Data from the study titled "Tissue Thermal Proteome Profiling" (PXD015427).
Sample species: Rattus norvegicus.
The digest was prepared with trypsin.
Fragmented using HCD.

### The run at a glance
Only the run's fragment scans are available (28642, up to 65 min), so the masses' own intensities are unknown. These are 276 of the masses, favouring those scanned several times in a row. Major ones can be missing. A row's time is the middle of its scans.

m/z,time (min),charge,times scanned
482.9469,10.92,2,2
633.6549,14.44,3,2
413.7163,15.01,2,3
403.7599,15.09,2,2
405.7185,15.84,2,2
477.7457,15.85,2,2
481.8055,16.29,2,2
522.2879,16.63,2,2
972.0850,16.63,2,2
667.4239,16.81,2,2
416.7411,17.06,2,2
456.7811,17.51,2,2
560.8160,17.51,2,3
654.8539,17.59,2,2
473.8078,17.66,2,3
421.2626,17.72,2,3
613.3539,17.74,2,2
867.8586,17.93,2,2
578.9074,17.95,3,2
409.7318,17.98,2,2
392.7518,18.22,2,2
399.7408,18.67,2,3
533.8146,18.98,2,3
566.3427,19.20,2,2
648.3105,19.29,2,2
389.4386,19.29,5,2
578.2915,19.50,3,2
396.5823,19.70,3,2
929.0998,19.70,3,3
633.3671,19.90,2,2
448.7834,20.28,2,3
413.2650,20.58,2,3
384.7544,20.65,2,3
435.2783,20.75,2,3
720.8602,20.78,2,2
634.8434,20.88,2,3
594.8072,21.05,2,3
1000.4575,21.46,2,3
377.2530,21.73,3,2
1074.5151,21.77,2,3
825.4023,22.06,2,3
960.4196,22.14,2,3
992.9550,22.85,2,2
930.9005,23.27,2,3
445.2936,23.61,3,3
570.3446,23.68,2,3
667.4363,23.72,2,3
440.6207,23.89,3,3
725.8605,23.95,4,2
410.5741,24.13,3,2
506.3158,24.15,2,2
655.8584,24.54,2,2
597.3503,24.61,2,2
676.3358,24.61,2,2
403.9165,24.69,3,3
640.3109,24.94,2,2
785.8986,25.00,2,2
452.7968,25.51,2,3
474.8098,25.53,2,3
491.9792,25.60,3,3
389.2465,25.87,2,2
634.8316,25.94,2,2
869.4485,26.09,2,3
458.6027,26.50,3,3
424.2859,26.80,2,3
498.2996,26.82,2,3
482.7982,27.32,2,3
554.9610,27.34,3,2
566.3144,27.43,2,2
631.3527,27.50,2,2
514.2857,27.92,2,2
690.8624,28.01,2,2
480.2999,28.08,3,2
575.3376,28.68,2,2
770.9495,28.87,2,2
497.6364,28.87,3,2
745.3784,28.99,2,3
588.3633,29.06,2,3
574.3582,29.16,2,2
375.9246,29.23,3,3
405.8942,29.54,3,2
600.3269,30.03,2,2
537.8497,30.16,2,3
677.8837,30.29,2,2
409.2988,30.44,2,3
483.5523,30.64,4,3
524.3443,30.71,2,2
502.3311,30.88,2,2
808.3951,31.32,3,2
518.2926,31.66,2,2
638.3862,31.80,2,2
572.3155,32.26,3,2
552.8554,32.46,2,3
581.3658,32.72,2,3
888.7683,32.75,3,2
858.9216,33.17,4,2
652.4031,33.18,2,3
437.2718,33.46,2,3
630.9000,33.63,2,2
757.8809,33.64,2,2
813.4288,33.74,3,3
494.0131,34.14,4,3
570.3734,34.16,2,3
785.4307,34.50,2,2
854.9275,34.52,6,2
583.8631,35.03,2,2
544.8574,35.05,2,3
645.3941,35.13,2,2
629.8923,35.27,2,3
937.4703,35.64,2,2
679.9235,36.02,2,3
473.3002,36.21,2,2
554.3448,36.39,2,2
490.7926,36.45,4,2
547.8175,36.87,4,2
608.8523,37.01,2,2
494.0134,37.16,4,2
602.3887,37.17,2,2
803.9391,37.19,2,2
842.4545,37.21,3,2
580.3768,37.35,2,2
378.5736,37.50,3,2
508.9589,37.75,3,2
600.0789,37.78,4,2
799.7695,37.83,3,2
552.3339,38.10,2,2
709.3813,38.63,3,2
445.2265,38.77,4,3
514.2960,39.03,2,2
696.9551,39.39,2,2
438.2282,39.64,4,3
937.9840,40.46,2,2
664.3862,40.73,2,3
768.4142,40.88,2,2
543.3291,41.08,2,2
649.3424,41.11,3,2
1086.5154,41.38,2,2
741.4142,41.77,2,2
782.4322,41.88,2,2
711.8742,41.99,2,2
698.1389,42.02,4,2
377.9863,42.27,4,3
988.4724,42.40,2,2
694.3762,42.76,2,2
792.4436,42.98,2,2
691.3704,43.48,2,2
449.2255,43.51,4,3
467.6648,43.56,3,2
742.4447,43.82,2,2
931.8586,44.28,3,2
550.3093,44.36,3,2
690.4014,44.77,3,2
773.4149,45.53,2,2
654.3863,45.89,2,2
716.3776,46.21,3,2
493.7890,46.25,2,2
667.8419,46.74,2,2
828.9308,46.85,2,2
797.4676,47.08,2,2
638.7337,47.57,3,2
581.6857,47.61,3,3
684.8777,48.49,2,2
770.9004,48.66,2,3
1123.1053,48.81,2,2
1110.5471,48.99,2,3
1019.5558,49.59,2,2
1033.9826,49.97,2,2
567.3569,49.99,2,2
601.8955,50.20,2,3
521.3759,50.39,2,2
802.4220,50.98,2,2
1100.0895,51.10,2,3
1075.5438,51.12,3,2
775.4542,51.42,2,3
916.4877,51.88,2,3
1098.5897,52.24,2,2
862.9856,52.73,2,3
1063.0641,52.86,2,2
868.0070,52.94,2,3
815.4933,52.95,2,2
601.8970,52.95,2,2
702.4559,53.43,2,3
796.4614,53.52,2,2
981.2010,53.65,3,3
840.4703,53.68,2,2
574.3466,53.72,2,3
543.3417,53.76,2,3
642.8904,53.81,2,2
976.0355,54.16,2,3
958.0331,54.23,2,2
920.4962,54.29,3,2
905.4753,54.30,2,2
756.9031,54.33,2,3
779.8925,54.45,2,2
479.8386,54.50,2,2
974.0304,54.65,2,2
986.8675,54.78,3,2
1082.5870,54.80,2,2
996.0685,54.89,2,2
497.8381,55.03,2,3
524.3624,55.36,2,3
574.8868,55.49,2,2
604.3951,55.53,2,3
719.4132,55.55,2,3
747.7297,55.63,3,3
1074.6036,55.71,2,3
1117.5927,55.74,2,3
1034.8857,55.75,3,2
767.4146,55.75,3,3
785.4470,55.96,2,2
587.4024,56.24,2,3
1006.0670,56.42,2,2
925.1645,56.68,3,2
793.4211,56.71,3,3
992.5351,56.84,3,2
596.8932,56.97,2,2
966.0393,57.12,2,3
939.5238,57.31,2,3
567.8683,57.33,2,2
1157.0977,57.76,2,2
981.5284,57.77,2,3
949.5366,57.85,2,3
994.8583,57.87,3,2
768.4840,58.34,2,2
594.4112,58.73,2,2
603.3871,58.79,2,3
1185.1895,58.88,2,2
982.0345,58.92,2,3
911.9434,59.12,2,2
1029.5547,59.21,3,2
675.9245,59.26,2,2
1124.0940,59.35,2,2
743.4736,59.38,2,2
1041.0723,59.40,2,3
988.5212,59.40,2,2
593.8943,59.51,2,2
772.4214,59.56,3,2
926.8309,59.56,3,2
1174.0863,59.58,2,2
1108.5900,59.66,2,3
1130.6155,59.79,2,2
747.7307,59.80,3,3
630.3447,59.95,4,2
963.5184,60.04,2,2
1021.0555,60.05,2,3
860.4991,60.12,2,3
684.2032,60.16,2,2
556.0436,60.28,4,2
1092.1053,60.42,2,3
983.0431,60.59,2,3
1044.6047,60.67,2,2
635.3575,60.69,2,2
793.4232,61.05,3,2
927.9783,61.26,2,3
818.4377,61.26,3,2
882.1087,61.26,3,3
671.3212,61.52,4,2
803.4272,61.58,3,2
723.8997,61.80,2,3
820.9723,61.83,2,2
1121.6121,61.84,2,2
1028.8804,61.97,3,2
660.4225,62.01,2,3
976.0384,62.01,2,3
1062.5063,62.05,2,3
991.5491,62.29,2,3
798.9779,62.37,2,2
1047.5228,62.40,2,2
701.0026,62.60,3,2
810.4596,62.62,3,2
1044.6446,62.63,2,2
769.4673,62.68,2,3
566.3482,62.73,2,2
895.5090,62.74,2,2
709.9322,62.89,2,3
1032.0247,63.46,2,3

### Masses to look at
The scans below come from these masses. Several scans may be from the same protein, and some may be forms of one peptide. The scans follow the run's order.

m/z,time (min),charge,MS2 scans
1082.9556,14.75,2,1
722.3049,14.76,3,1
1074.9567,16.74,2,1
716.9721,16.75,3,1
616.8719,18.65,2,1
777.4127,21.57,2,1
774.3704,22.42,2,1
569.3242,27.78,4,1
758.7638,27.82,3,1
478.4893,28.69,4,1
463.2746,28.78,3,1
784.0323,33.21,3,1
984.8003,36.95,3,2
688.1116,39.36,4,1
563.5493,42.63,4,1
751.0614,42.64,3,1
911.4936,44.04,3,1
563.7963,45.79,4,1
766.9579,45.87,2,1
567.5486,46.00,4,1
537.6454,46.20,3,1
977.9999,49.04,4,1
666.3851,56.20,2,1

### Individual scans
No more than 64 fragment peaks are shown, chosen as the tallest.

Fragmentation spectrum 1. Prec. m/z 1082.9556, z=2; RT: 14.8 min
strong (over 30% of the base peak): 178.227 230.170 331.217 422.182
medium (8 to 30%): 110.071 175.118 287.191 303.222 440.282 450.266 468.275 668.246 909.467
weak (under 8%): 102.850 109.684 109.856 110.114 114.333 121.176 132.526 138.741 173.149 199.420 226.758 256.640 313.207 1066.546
Ions assigned:
y_3 422.182
b_1 331.217
cleaved tag 230.170
b_2 468.275
a_1 303.222
b_2-H2O 450.266
a_2 440.282
imm H 110.071
y_1 175.118
y_5 668.246
Match: [+229.1629]-THPNNM[+15.9949]EGQQDMDSC[+57.0215]R
Reliability: 85%
From: Ciliary microtubule inner protein 4 (Cimip4, Q6AY51)

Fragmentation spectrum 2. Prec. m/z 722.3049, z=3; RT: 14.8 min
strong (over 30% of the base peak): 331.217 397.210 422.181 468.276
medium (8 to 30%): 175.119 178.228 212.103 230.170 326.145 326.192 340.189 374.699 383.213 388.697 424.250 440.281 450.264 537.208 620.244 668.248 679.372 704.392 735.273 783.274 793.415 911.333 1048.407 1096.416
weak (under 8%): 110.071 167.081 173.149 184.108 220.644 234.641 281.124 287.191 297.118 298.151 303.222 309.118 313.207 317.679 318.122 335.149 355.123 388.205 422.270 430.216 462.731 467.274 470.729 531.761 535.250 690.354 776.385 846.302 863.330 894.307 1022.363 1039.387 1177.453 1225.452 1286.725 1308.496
Same neutral mass as scan 1, at another charge and at about the same time. Recurring here: scan 1's b_1, b_2, y_1, y_3 and y_5.
Ions assigned:
b_2 468.276
y_3 422.181
b_5²⁺ 397.210
b_1 331.217
a_2 440.281
b_4²⁺ 340.189
y_5 668.248
internal PNN 326.145
cleaved tag 230.170
b_5-NH3²⁺ 388.697
internal PN 212.103
y_6 783.274
y_4 537.208
y_9 1096.416
y_1 175.119
b_5 793.415
b_4 679.372
b_2-H2O 450.264
y_7 911.333
y_2-NH3 318.122
y_7-NH3 894.307
y_8-NH3 1022.363
y_2 335.149
b_6²⁺ 470.729
y_10 1225.452
internal PN-CO 184.108
imm H 110.071
a_1 303.222
b_5-NH3 776.385
b_5-H2O²⁺ 388.205
y_11-CH4SO 1308.496
b_2²⁺ 234.641
b_7²⁺ 535.250
y_8 1039.387
Match: [+229.1629]-THPNNM[+15.9949]EGQQDMDSC[+57.0215]R
Reliability: 99%
From: Ciliary microtubule inner protein 4 (Cimip4, Q6AY51)

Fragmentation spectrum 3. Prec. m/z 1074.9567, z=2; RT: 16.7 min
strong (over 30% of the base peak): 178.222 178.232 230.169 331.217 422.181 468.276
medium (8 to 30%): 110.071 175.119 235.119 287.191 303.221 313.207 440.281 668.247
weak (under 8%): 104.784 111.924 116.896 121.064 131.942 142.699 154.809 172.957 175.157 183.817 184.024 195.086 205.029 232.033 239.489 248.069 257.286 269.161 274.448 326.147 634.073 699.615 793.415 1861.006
Against scan 2, the neutral mass is about 15.99 Da lighter. Shared peaks include scan 2's b_1, b_2, b_5, y_1, y_3 and y_5.
Ions assigned:
y_3 422.181
b_1 331.217
cleaved tag 230.169
b_2 468.276
a_2 440.281
y_5 668.247
y_1 175.119
imm H 110.071
internal HP 235.119
a_1 303.221
b_5 793.415
internal PNN 326.147
internal SC[+57.0215] 248.069
Match: [+229.1629]-THPNNMEGQQDMDSC[+57.0215]R
Reliability: 90%
From: Ciliary microtubule inner protein 4 (Cimip4, Q6AY51)

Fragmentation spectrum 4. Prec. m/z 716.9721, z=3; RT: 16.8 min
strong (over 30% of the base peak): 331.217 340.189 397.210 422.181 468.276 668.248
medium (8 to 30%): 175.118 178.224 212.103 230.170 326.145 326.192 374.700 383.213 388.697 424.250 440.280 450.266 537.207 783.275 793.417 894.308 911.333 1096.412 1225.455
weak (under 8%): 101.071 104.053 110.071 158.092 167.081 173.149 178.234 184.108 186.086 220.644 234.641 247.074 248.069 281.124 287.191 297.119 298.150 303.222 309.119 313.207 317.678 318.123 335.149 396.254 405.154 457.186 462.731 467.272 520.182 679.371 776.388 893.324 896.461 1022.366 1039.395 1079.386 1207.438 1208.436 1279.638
The same neutral mass as scan 3, at another charge and at about the same time. Recurring here: scan 3's b_1, b_2, b_5, y_1, y_3 and y_5.
Ions assigned:
b_2 468.276
y_3 422.181
b_5²⁺ 397.210
b_4²⁺ 340.189
b_1 331.217
y_5 668.248
a_2 440.280
internal PNN 326.145
y_9 1096.412
y_6 783.275
internal PN 212.103
b_5-NH3²⁺ 388.697
cleaved tag 230.170
y_1 175.118
b_2-H2O 450.266
y_10 1225.455
y_7 911.333
y_4 537.207
y_7-NH3 894.308
b_5 793.417
b_6²⁺ 462.731
y_2-NH3 318.123
b_4 679.371
y_3-NH3 405.154
y_8-NH3 1022.366
y_9-NH3 1079.386
imm M 104.053
imm H 110.071
a_1 303.222
y_2 335.149
imm Q 101.071
y_1-NH3 158.092
y_10-NH3 1208.436
internal PN-CO 184.108
internal SC[+57.0215] 248.069
y_8 1039.395
y_10-H2O 1207.438
internal PNNM 457.186
b_2²⁺ 234.641
b_5-NH3 776.388
y_7-H2O 893.324
internal GQ 186.086
y_4-NH3 520.182
internal DM 247.074
Match: [+229.1629]-THPNNMEGQQDMDSC[+57.0215]R
Reliability: 99%
From: Ciliary microtubule inner protein 4 (Cimip4, Q6AY51)

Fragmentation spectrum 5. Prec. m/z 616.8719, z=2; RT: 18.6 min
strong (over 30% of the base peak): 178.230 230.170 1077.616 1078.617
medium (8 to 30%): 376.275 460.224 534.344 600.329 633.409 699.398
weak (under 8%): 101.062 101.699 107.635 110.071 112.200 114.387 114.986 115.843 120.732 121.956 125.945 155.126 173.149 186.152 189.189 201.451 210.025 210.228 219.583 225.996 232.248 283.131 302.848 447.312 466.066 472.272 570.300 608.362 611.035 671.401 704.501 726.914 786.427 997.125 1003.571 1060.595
Ions assigned:
cleaved tag 230.170
y_1 376.275
b_5 699.398
y_3 534.344
b_4 600.329
y_4 633.409
precursor-NH3²⁺ 608.362
y_2 447.312
a_5 671.401
b_6 786.427
b_3 472.272
Match: [+229.1629]-GGQQVSAK[+229.1629]
Reliability: 98%
From: GATA zinc finger domain containing 2A (Gatad2a, A0ABK0LDI1)

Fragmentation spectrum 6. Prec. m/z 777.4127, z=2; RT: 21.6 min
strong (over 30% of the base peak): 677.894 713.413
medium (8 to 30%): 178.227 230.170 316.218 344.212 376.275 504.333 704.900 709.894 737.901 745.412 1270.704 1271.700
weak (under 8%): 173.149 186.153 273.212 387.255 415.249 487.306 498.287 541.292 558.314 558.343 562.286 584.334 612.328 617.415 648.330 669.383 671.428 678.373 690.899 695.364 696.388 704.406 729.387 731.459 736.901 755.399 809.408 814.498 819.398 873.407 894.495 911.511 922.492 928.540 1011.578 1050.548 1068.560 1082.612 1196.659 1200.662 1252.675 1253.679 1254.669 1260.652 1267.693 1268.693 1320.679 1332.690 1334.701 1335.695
Ions assigned:
precursor-CH4SO²⁺ 745.412
cleaved tag 230.170
y_1 376.275
b_1 344.212
a_1 316.218
y_2 504.333
b_2 415.249
y_4 731.459
y_6-CH4SO 928.540
a_2 387.255
y_5-CH4SO 814.498
b_4-CH4SO 612.328
y_3 617.415
b_3-CH4SO 498.287
b_6-CH4SO 873.407
b_3 562.286
y_2-NH3 487.306
Match: [+229.1629]-NAM[+15.9949]NM[+15.9949]NLQK[+229.1629]
Reliability: 90%
From: Ciliary microtubule inner protein 4 (Cimip4, Q6AY51)

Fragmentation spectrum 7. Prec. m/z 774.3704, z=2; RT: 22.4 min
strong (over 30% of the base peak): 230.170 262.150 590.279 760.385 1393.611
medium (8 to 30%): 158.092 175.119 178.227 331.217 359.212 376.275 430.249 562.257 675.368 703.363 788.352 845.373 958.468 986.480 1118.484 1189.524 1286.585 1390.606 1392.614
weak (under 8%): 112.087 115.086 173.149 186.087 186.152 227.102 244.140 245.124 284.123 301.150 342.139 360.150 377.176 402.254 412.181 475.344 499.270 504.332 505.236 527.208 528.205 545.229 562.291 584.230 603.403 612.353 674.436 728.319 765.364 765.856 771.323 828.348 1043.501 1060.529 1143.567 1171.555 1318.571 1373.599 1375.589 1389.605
Ions assigned:
y_2 262.150
b_3 590.279
b_5 760.385
cleaved tag 230.170
b_1 359.212
y_11 1189.524
b_4 703.363
y_8 845.373
y_5 562.257
b_10 1286.585
a_1 331.217
b_2 430.249
b_7 986.480
a_4 675.368
y_1 175.119
y_10 1118.484
y_7 788.352
y_1-NH3 158.092
y_2-NH3 245.124
a_2 402.254
internal GPE 284.123
precursor-H2O²⁺ 765.364
b_8 1043.501
y_8-NH3 828.348
internal PEGQD 527.208
internal PE 227.102
b_9 1171.555
y_3-NH3 360.150
imm R-NH3 112.087
y_5-NH3 545.229
y_7-NH3 771.323
y_3 377.176
y_2-H2O 244.140
precursor-NH3²⁺ 765.856
internal PEGQ 412.181
y_4 505.236
a_9 1143.567
internal GQ 186.087
Match: [+229.1629]-EAC[+57.0215]LGPEGQDSR
Reliability: 99%
From: Ciliary microtubule inner protein 4 (Cimip4, Q6AY51)

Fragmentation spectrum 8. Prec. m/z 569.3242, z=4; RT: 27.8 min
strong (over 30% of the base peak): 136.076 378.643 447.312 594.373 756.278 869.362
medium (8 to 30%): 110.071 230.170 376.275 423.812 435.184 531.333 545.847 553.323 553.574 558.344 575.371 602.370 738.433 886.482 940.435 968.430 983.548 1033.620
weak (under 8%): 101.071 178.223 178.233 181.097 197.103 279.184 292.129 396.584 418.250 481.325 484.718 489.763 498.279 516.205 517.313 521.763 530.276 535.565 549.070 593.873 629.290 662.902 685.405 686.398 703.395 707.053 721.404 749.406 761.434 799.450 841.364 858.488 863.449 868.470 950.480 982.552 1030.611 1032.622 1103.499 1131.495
Ions assigned:
y_6²⁺ 594.373
y_1 376.275
imm H 110.071
precursor-CH4SO⁴⁺ 553.323
b_4 602.370
cleaved tag 230.170
precursor-CH4SO⁴⁺ isotope 553.574
y_3²⁺ 423.812
b_3 531.333
y_5²⁺ 545.847
b_7-CH4SO 886.482
b_5-CH4SO 685.405
y_4²⁺ 481.325
b_6-CH4SO 799.450
b_5 749.406
y_6³⁺ 396.584
b_7 950.480
b_2 418.250
y_7²⁺ 662.902
b_6 863.449
Match: [+229.1629]-TSLAM[+15.9949]NSHPEDLK[+229.1629]K[+229.1629]
Reliability: 99%
From: Ciliary microtubule inner protein 4 (Cimip4, Q6AY51)

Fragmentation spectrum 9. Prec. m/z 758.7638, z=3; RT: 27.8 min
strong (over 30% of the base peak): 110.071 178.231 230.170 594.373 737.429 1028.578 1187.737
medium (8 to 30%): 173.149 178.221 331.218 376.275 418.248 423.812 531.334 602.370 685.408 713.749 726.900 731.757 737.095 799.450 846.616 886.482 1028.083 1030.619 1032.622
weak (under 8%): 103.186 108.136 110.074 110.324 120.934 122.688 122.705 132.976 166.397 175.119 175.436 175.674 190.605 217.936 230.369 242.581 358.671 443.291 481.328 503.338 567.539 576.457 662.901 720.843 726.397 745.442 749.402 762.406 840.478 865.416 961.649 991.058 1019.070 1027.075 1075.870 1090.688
Same neutral mass as scan 8, in a different charge state and at about the same time. The peaks in common include scan 8's b_3, b_4, b_5, y_1, y_3²⁺, y_4²⁺, y_6²⁺ and y_7²⁺.
Ions assigned:
precursor-CH4SO³⁺ 737.429
y_6²⁺ 594.373
y_6 1187.737
cleaved tag 230.170
imm H 110.071
b_4 602.370
b_7-CH4SO 886.482
y_3²⁺ 423.812
b_5-CH4SO 685.408
b_6-CH4SO 799.450
y_1 376.275
b_2 418.248
y_3 846.616
b_3 531.334
b_1 331.218
a_3 503.338
y_5 1090.688
y_4 961.649
b_5 749.402
y_7²⁺ 662.901
y_4²⁺ 481.328
Match: [+229.1629]-TSLAM[+15.9949]NSHPEDLK[+229.1629]K[+229.1629]
Reliability: 99%
From: Ciliary microtubule inner protein 4 (Cimip4, Q6AY51)

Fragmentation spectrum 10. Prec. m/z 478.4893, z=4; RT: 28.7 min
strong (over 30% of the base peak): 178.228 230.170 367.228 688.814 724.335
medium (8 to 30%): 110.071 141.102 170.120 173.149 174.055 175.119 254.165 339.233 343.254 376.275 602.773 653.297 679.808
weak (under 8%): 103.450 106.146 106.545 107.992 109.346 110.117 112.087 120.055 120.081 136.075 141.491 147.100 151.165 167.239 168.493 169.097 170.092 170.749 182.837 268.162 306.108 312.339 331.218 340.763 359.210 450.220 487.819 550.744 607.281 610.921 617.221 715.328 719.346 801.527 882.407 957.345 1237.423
Ions assigned:
b_1 367.228
cleaved tag 230.170
y_11²⁺ 724.335
y_10²⁺ 688.814
y_1 175.119
a_1 339.233
internal PA-CO 141.102
y_8²⁺ 602.773
y_9²⁺ 653.297
imm H 110.071
y_10-H2O²⁺ 679.808
y_6²⁺ 450.220
y_6-NH3 882.407
imm Y 136.075
y_7-NH3²⁺ 550.744
internal SW[+31.9898] 306.108
b_3²⁺ 268.162
y_11-H2O²⁺ 715.328
y_5-NH3 719.346
y_2 331.218
internal PA 169.097
imm R-NH3 112.087
imm F 120.081
Match: [+229.1629]-HPAATSW[+31.9898]YEEFRR
Reliability: 85%
From: F-box/WD repeat-containing protein 5 (Fbxw5, Q4KLI9)

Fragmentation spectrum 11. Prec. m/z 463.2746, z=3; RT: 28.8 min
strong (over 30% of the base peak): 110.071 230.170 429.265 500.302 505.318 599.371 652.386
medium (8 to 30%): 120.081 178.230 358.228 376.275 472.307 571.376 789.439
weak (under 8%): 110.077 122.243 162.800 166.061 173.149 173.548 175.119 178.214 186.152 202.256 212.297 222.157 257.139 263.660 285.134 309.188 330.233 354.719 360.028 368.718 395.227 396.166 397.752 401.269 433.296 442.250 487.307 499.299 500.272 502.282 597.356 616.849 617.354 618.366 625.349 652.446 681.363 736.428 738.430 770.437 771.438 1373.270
Ions assigned:
imm H 110.071
b_3 500.302
b_4 599.371
y_3 652.386
y_2 505.318
cleaved tag 230.170
b_2 429.265
y_1 376.275
b_1 358.228
imm F 120.081
y_4 789.439
a_4 571.376
a_3 472.307
internal HF 285.134
y_4²⁺ 395.227
internal HF-CO 257.139
b_5²⁺ 368.718
y_2-H2O 487.307
b_6²⁺ 442.250
b_5 736.428
a_1 330.233
a_2 401.269
y_4-H2O 771.438
Match: [+229.1629]-QAAVHFEK[+229.1629]
Reliability: 99%
From: Stress-induced-phosphoprotein 1 (Stip1, O35814)

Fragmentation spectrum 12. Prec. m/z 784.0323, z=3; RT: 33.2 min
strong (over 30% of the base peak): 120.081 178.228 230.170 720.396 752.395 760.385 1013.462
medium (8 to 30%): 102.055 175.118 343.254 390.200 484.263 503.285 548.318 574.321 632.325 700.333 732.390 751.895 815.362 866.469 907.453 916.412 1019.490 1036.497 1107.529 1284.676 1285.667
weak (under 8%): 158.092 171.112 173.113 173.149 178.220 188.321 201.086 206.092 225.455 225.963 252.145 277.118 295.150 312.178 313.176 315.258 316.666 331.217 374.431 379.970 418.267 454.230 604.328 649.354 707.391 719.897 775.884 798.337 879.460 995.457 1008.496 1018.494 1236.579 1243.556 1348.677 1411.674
Ions assigned:
b_4 760.385
y_9 1013.462
imm F 120.081
cleaved tag 230.170
y_6 700.333
b_6 1036.497
b_2 503.285
b_5 907.453
y_1 175.118
b_3 632.325
y_7 815.362
y_8 916.412
b_1 343.254
imm E 102.055
a_4 732.390
b_7 1107.529
y_4 484.263
a_5 879.460
b_8 1236.579
internal FE 277.118
b_6-H2O 1018.494
y_2-NH3 295.150
internal EA 201.086
y_9-H2O 995.457
y_2 312.178
y_11 1243.556
a_3 604.328
a_1 315.258
a_6 1008.496
y_7-NH3 798.337
y_1-NH3 158.092
Match: [+229.1629]-IC[+57.0215]EQFEAETPTDSEATHR
Reliability: 99%
From: Peroxisomal biogenesis factor 19 (Pex19, Q9QYU1)

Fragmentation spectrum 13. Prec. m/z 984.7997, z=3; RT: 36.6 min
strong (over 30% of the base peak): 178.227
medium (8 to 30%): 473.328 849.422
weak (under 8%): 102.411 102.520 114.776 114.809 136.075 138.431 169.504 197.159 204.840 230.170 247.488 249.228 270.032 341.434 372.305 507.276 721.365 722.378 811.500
Ions assigned: no assignments
Match: no reliable match

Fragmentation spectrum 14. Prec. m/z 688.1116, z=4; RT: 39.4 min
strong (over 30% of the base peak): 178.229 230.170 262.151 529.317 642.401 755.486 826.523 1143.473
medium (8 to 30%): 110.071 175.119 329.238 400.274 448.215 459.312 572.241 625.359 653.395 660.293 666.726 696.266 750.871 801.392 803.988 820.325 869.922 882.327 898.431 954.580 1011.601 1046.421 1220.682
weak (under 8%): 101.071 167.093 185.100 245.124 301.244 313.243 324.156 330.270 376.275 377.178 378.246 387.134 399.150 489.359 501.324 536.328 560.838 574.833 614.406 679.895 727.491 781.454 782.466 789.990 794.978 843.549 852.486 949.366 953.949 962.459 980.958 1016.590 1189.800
Ions assigned:
y_2 262.151
b_4 642.401
cleaved tag 230.170
b_3 529.317
y_10 1143.473
b_5 755.486
b_6 826.523
imm H 110.071
y_4 448.215
y_6 660.293
y_9 1046.421
b_8 1011.601
y_12²⁺ 801.392
y_11²⁺ 750.871
y_14²⁺ 898.431
y_10²⁺ 572.241
b_1 329.238
b_7 954.580
b_11²⁺ 803.988
y_1 175.119
y_7 820.325
b_2 400.274
y_13²⁺ 869.922
internal GHTK[+229.1629] 653.395
internal TK[+229.1629] 459.312
internal PPEC[+57.0215]PD 696.266
b_10²⁺ 625.359
a_1 301.244
y_15²⁺ 962.459
b_11³⁺ 536.328
internal PEC[+57.0215] 387.134
imm Q 101.071
a_5 727.491
a_4 614.406
a_3 501.324
y_8 949.366
y_15-NH3²⁺ 953.949
internal PDAD 399.150
y_2-NH3 245.124
internal PPE 324.156
b_9²⁺ 574.833
y_3 377.178
b_11-H2O²⁺ 794.978
Match: [+229.1629]-VAELLAQGHTK[+229.1629]PPEC[+57.0215]PDADSR
Reliability: 99%
From: F-box/WD repeat-containing protein 5 (Fbxw5, Q4KLI9)

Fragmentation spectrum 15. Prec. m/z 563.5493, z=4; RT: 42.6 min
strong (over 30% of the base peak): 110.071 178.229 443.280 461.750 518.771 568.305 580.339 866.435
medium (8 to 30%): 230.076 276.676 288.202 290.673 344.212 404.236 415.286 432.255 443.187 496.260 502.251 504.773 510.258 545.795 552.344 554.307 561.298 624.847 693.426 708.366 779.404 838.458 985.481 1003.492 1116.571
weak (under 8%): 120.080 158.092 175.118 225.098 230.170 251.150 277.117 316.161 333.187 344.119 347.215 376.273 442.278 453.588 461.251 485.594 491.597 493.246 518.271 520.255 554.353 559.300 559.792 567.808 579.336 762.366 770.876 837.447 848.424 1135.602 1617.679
Ions assigned:
imm H 110.071
b_7²⁺ 518.771
y_8 866.435
b_8²⁺ 568.305
b_2 443.280
b_3 580.339
b_6²⁺ 461.750
y_9 1003.492
y_6 708.366
b_3²⁺ 290.673
y_7 779.404
y_4 432.255
b_1 344.212
a_2 415.286
b_7-NH3²⁺ 510.258
y_10 1116.571
y_5 561.298
b_9²⁺ 624.847
internal ND 230.076
b_5²⁺ 404.236
y_9²⁺ 502.251
a_3 552.344
internal NDNV 443.187
b_4 693.426
y_9-H2O 985.481
y_1 175.118
imm F 120.080
y_9-H2O²⁺ 493.246
internal NDN 344.119
cleaved tag 230.170
y_3 333.187
b_8-NH3²⁺ 559.792
y_1-NH3 158.092
internal HI 251.150
b_11³⁺ 491.597
internal HS 225.098
internal FE 277.117
b_8 1135.602
y_3-NH3 316.161
y_14-H2O²⁺ 770.876
y_8-H2O 848.424
b_4²⁺ 347.215
y_14³⁺ 520.255
Match: [+229.1629]-NVHINDNVLHSAFEVGTR
Reliability: 99%
From: GDP-L-fucose synthase (Gfus, G3V762)

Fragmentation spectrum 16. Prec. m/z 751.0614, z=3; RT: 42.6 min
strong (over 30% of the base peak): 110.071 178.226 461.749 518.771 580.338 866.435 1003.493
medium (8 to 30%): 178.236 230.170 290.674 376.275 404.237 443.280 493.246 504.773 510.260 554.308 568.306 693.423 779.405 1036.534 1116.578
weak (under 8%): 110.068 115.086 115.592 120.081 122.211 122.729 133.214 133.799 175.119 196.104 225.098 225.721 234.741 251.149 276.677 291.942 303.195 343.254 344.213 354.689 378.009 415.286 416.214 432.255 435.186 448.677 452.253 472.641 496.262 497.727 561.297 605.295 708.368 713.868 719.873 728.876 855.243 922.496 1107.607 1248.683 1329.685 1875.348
Same neutral mass as scan 15, at another charge and at about the same time. The peaks in common include that scan's y_1, y_4, y_5, y_6, y_7, y_8, y_9 and y_10.
Ions assigned:
y_8 866.435
b_7²⁺ 518.771
b_6²⁺ 461.749
b_3 580.338
y_9 1003.493
imm H 110.071
cleaved tag 230.170
b_2 443.280
b_3²⁺ 290.674
y_7 779.405
b_7 1036.534
y_10 1116.578
b_4 693.423
b_7-NH3²⁺ 510.260
b_8²⁺ 568.306
b_5²⁺ 404.237
y_9-H2O²⁺ 493.246
b_1 344.213
y_4 432.255
a_2 415.286
b_6 922.496
y_6 708.368
b_9 1248.683
y_5 561.297
internal HS 225.098
y_12 1329.685
internal SAFE 435.186
internal HI 251.149
y_1 175.119
y_6²⁺ 354.689
imm F 120.081
Match: [+229.1629]-NVHINDNVLHSAFEVGTR
Reliability: 99%
From: GDP-L-fucose synthase (Gfus, G3V762)

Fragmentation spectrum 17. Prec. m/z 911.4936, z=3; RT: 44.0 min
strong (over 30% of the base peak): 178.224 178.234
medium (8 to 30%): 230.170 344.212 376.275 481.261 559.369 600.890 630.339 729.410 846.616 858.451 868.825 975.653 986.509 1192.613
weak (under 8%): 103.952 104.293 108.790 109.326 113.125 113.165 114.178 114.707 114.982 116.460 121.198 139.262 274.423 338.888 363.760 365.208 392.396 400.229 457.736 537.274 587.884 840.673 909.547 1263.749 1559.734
Ions assigned:
b_6 858.451
b_4 630.339
cleaved tag 230.170
b_5 729.410
y_3 846.616
y_1 376.275
b_1 344.212
b_7 986.509
y_6²⁺ 559.369
y_4 975.653
Match: [+229.1629]-NATNVEQSFM[+15.9949]TM[+15.9949]AAEIK[+229.1629]K[+229.1629]
Reliability: 99%
From: Ras-related protein Rab-1A (Rab1A, Q6NYB7)

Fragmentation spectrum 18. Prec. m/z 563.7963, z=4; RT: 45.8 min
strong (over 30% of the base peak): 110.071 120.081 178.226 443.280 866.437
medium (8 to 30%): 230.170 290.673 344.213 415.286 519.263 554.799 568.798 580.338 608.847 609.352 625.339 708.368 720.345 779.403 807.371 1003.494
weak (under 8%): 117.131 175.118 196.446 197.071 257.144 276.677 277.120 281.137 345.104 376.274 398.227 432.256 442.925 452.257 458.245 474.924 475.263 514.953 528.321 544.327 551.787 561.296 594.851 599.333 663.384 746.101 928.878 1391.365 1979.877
Relative to scan 15, this peptide measures about 0.99 Da heavier. Recurring here: scan 15's b_3²⁺, y_1, y_4, y_5, y_6, y_7, y_8 and y_9. Shifted by that mass, divided by the ion's charge: that scan's b_7²⁺ to 519.263, b_8²⁺ to 568.798, b_9²⁺ to 625.339.
Ions assigned:
imm H 110.071
b_2 443.280
y_8 866.437
imm F 120.081
b_7²⁺ 519.263
b_3 580.338
y_9 1003.494
b_3²⁺ 290.673
y_6 708.368
y_7 779.403
b_8²⁺ 568.798
cleaved tag 230.170
a_2 415.286
b_1 344.213
b_9²⁺ 625.339
internal N[+0.9840]DN 345.104
y_1 175.118
y_5 561.296
y_4 432.256
internal FE 277.120
Match: [+229.1629]-NVHIN[+0.9840]DNVLHSAFEVGTR
Reliability: 50%
Next best: [+229.1629]-NVHINDN[+0.9840]VLHSAFEVGTR (confidence 45%)
From: GDP-L-fucose synthase (Gfus, G3V762)

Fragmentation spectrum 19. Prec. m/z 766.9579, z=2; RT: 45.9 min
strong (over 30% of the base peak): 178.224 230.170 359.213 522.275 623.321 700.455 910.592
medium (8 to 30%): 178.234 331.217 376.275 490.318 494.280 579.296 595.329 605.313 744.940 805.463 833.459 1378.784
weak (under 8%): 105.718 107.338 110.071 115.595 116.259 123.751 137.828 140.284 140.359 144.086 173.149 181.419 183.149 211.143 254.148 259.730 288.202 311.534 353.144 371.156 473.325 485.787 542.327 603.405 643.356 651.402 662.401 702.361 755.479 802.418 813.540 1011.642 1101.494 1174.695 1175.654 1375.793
Ions assigned:
y_4 700.455
cleaved tag 230.170
y_6 910.592
b_1 359.213
b_3 623.321
b_2 522.275
b_5 833.459
a_1 331.217
y_1 376.275
y_2 490.318
a_5 805.463
a_3 595.329
b_3-H2O 605.313
a_2 494.280
y_5 813.540
internal PL-CO 183.149
y_3 603.405
y_7 1011.642
b_4-H2O 702.361
y_8 1174.695
internal PL 211.143
Match: [+229.1629]-EYTPLPLNK[+229.1629]
Reliability: 99%
From: Phospholipase A and acyltransferase 3 (Plaat3, P53817)

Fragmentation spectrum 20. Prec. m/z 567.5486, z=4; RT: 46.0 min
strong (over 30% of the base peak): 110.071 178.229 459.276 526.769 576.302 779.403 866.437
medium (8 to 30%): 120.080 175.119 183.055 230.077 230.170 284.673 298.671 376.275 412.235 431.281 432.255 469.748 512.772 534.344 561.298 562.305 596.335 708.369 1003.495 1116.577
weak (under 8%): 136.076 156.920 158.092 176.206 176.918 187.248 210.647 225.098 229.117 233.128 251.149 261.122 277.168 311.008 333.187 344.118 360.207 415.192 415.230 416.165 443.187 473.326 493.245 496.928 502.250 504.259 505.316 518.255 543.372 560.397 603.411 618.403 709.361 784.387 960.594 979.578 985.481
Ions assigned: no assignments
Match: not identified

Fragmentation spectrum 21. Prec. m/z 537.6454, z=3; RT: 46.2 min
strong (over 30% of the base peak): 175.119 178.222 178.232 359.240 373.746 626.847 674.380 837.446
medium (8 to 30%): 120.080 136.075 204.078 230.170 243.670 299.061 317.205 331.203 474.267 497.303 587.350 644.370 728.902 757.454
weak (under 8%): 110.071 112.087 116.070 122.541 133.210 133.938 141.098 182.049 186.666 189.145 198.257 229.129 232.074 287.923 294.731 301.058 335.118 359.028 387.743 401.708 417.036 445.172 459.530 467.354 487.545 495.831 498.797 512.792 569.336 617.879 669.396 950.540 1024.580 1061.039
Ions assigned:
b_8²⁺ 626.847
y_1 175.119
y_7 837.446
y_3 359.240
y_6 674.380
b_3-NH3 644.370
b_3²⁺ 331.203
imm Y 136.075
y_5 587.350
b_4-NH3 757.454
b_2-NH3 497.303
y_4 474.267
imm F 120.080
cleaved tag 230.170
b_6²⁺ 512.792
b_7²⁺ 569.336
b_4²⁺ 387.743
b_6 1024.580
y_2-NH3 229.129
imm R-NH3 112.087
Match: [+229.1629]-RQFIYSLDLAR
Reliability: 99%
From: GDP-L-fucose synthase (Gfus, G3V762)

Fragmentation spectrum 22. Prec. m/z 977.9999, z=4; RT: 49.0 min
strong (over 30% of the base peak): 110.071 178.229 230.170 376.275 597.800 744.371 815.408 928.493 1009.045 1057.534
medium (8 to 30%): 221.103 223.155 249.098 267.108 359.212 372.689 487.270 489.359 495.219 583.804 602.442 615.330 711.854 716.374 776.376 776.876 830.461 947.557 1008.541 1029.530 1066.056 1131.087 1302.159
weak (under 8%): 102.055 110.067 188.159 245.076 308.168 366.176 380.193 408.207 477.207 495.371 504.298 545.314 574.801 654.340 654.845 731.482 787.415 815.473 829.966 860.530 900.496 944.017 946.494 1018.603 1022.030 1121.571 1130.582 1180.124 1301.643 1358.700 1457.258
Ions assigned:
b_7 1057.534
b_5 815.408
imm H 110.071
b_6 928.493
y_15²⁺ isotope 1009.045
b_4 744.371
b_8²⁺ 597.800
y_1 376.275
cleaved tag 230.170
y_2 489.359
b_10²⁺ 711.854
b_11²⁺ isotope 776.876
y_15²⁺ 1008.541
b_11²⁺ 776.376
b_3 615.330
y_16²⁺ 1066.056
y_3 602.442
internal EH 267.108
b_1 359.212
a_4 716.374
b_2 487.270
internal EH-H2O 249.098
internal EHID 495.219
y_6 947.557
internal HID 366.176
y_4 731.482
y_12²⁺ 829.966
y_14²⁺ 944.017
b_9²⁺ isotope 654.845
a_5 787.415
y_5 860.530
imm E 102.055
internal IEH 380.193
a_6 900.496
y_20²⁺ 1301.643
y_17-NH3²⁺ 1121.571
internal DE 245.076
b_9²⁺ 654.340
y_7 1018.603
Match: [+229.1629]-EQQEAIEHIDEVQN[+0.9840]EIDRLNEQASEEILK[+229.1629]
Reliability: 90%
From: Protein SET (Set, Q63945)

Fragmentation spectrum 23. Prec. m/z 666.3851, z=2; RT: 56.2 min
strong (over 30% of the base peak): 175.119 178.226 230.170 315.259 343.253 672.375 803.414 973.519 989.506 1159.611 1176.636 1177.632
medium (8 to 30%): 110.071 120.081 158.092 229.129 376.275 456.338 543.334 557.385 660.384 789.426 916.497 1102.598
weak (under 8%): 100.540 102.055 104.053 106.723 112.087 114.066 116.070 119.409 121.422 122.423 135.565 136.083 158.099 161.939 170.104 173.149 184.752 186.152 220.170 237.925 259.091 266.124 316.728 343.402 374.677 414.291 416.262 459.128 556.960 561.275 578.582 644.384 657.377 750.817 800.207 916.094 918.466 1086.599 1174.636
Ions assigned:
cleaved tag 230.170
b_1 343.253
b_7 973.519
b_4 672.375
y_9 989.506
b_5 803.414
y_1 175.119
a_1 315.259
y_6 660.384
y_7 789.426
y_2-NH3 229.129
b_6 916.497
b_3 543.334
y_1-NH3 158.092
imm R-NH3 112.087
imm E 102.055
b_8 1086.599
b_2 414.291
a_4 644.384
y_4 416.262
y_8 918.466
precursor-H2O²⁺ 657.377
internal EE 259.091
imm M 104.053
Match: [+229.1629]-LAEEMLGLAR
Reliability: 90%
From: Vesicle transport protein USE1 (Use1, A0A8I6A1D9)

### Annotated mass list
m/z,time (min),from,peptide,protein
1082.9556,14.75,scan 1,[+229.1629]-THPNNM[+15.9949]EGQQDMDSC[+57.0215]R,Cimip4
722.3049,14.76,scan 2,[+229.1629]-THPNNM[+15.9949]EGQQDMDSC[+57.0215]R,Cimip4
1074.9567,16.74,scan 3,[+229.1629]-THPNNMEGQQDMDSC[+57.0215]R,Cimip4
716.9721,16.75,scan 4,[+229.1629]-THPNNMEGQQDMDSC[+57.0215]R,Cimip4
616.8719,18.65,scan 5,[+229.1629]-GGQQVSAK[+229.1629],Gatad2a
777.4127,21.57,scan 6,[+229.1629]-NAM[+15.9949]NM[+15.9949]NLQK[+229.1629],Cimip4
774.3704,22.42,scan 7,[+229.1629]-EAC[+57.0215]LGPEGQDSR,Cimip4
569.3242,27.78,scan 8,[+229.1629]-TSLAM[+15.9949]NSHPEDLK[+229.1629]K[+229.1629],Cimip4
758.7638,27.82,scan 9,[+229.1629]-TSLAM[+15.9949]NSHPEDLK[+229.1629]K[+229.1629],Cimip4
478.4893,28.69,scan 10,[+229.1629]-HPAATSW[+31.9898]YEEFRR,Fbxw5
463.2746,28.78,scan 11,[+229.1629]-QAAVHFEK[+229.1629],Stip1
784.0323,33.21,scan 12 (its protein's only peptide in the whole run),[+229.1629]-IC[+57.0215]EQFEAETPTDSEATHR,Pex19 (rests on one peptide)
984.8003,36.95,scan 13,unassigned,-
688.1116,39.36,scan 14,[+229.1629]-VAELLAQGHTK[+229.1629]PPEC[+57.0215]PDADSR,Fbxw5
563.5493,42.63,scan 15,[+229.1629]-NVHINDNVLHSAFEVGTR,Gfus
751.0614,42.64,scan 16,[+229.1629]-NVHINDNVLHSAFEVGTR,Gfus
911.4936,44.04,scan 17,[+229.1629]-NATNVEQSFM[+15.9949]TM[+15.9949]AAEIK[+229.1629]K[+229.1629],Rab1A
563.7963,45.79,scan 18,[+229.1629]-NVHIN[+0.9840]DNVLHSAFEVGTR (site uncertain),Gfus
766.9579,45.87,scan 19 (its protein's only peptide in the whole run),[+229.1629]-EYTPLPLNK[+229.1629],Plaat3 (rests on one peptide)
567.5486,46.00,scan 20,unassigned,-
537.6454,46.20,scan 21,[+229.1629]-RQFIYSLDLAR,Gfus
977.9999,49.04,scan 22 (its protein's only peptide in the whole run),[+229.1629]-EQQEAIEHIDEVQN[+0.9840]EIDRLNEQASEEILK[+229.1629],Set (rests on one peptide)
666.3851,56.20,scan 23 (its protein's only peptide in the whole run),[+229.1629]-LAEEMLGLAR,Use1 (rests on one peptide)

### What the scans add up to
- Scans 1, 2, 3, 4, 6, 7, 8 and 9: 4 peptides of Ciliary microtubule inner protein 4 (Cimip4, Q6AY51). These scans cover residues 15-30, 74-87, 103-114 and 243-251 of its 266 residues.
- Scans 10 and 14: 2 peptides of F-box/WD repeat-containing protein 5 (Fbxw5, Q4KLI9). These scans cover residues 63-75 and 330-350 of its 569 residues.
- Scans 15, 16, 18 and 21: 2 peptides of GDP-L-fucose synthase (Gfus, G3V762). These scans cover residues 90-107 and 245-255 of its 351 residues.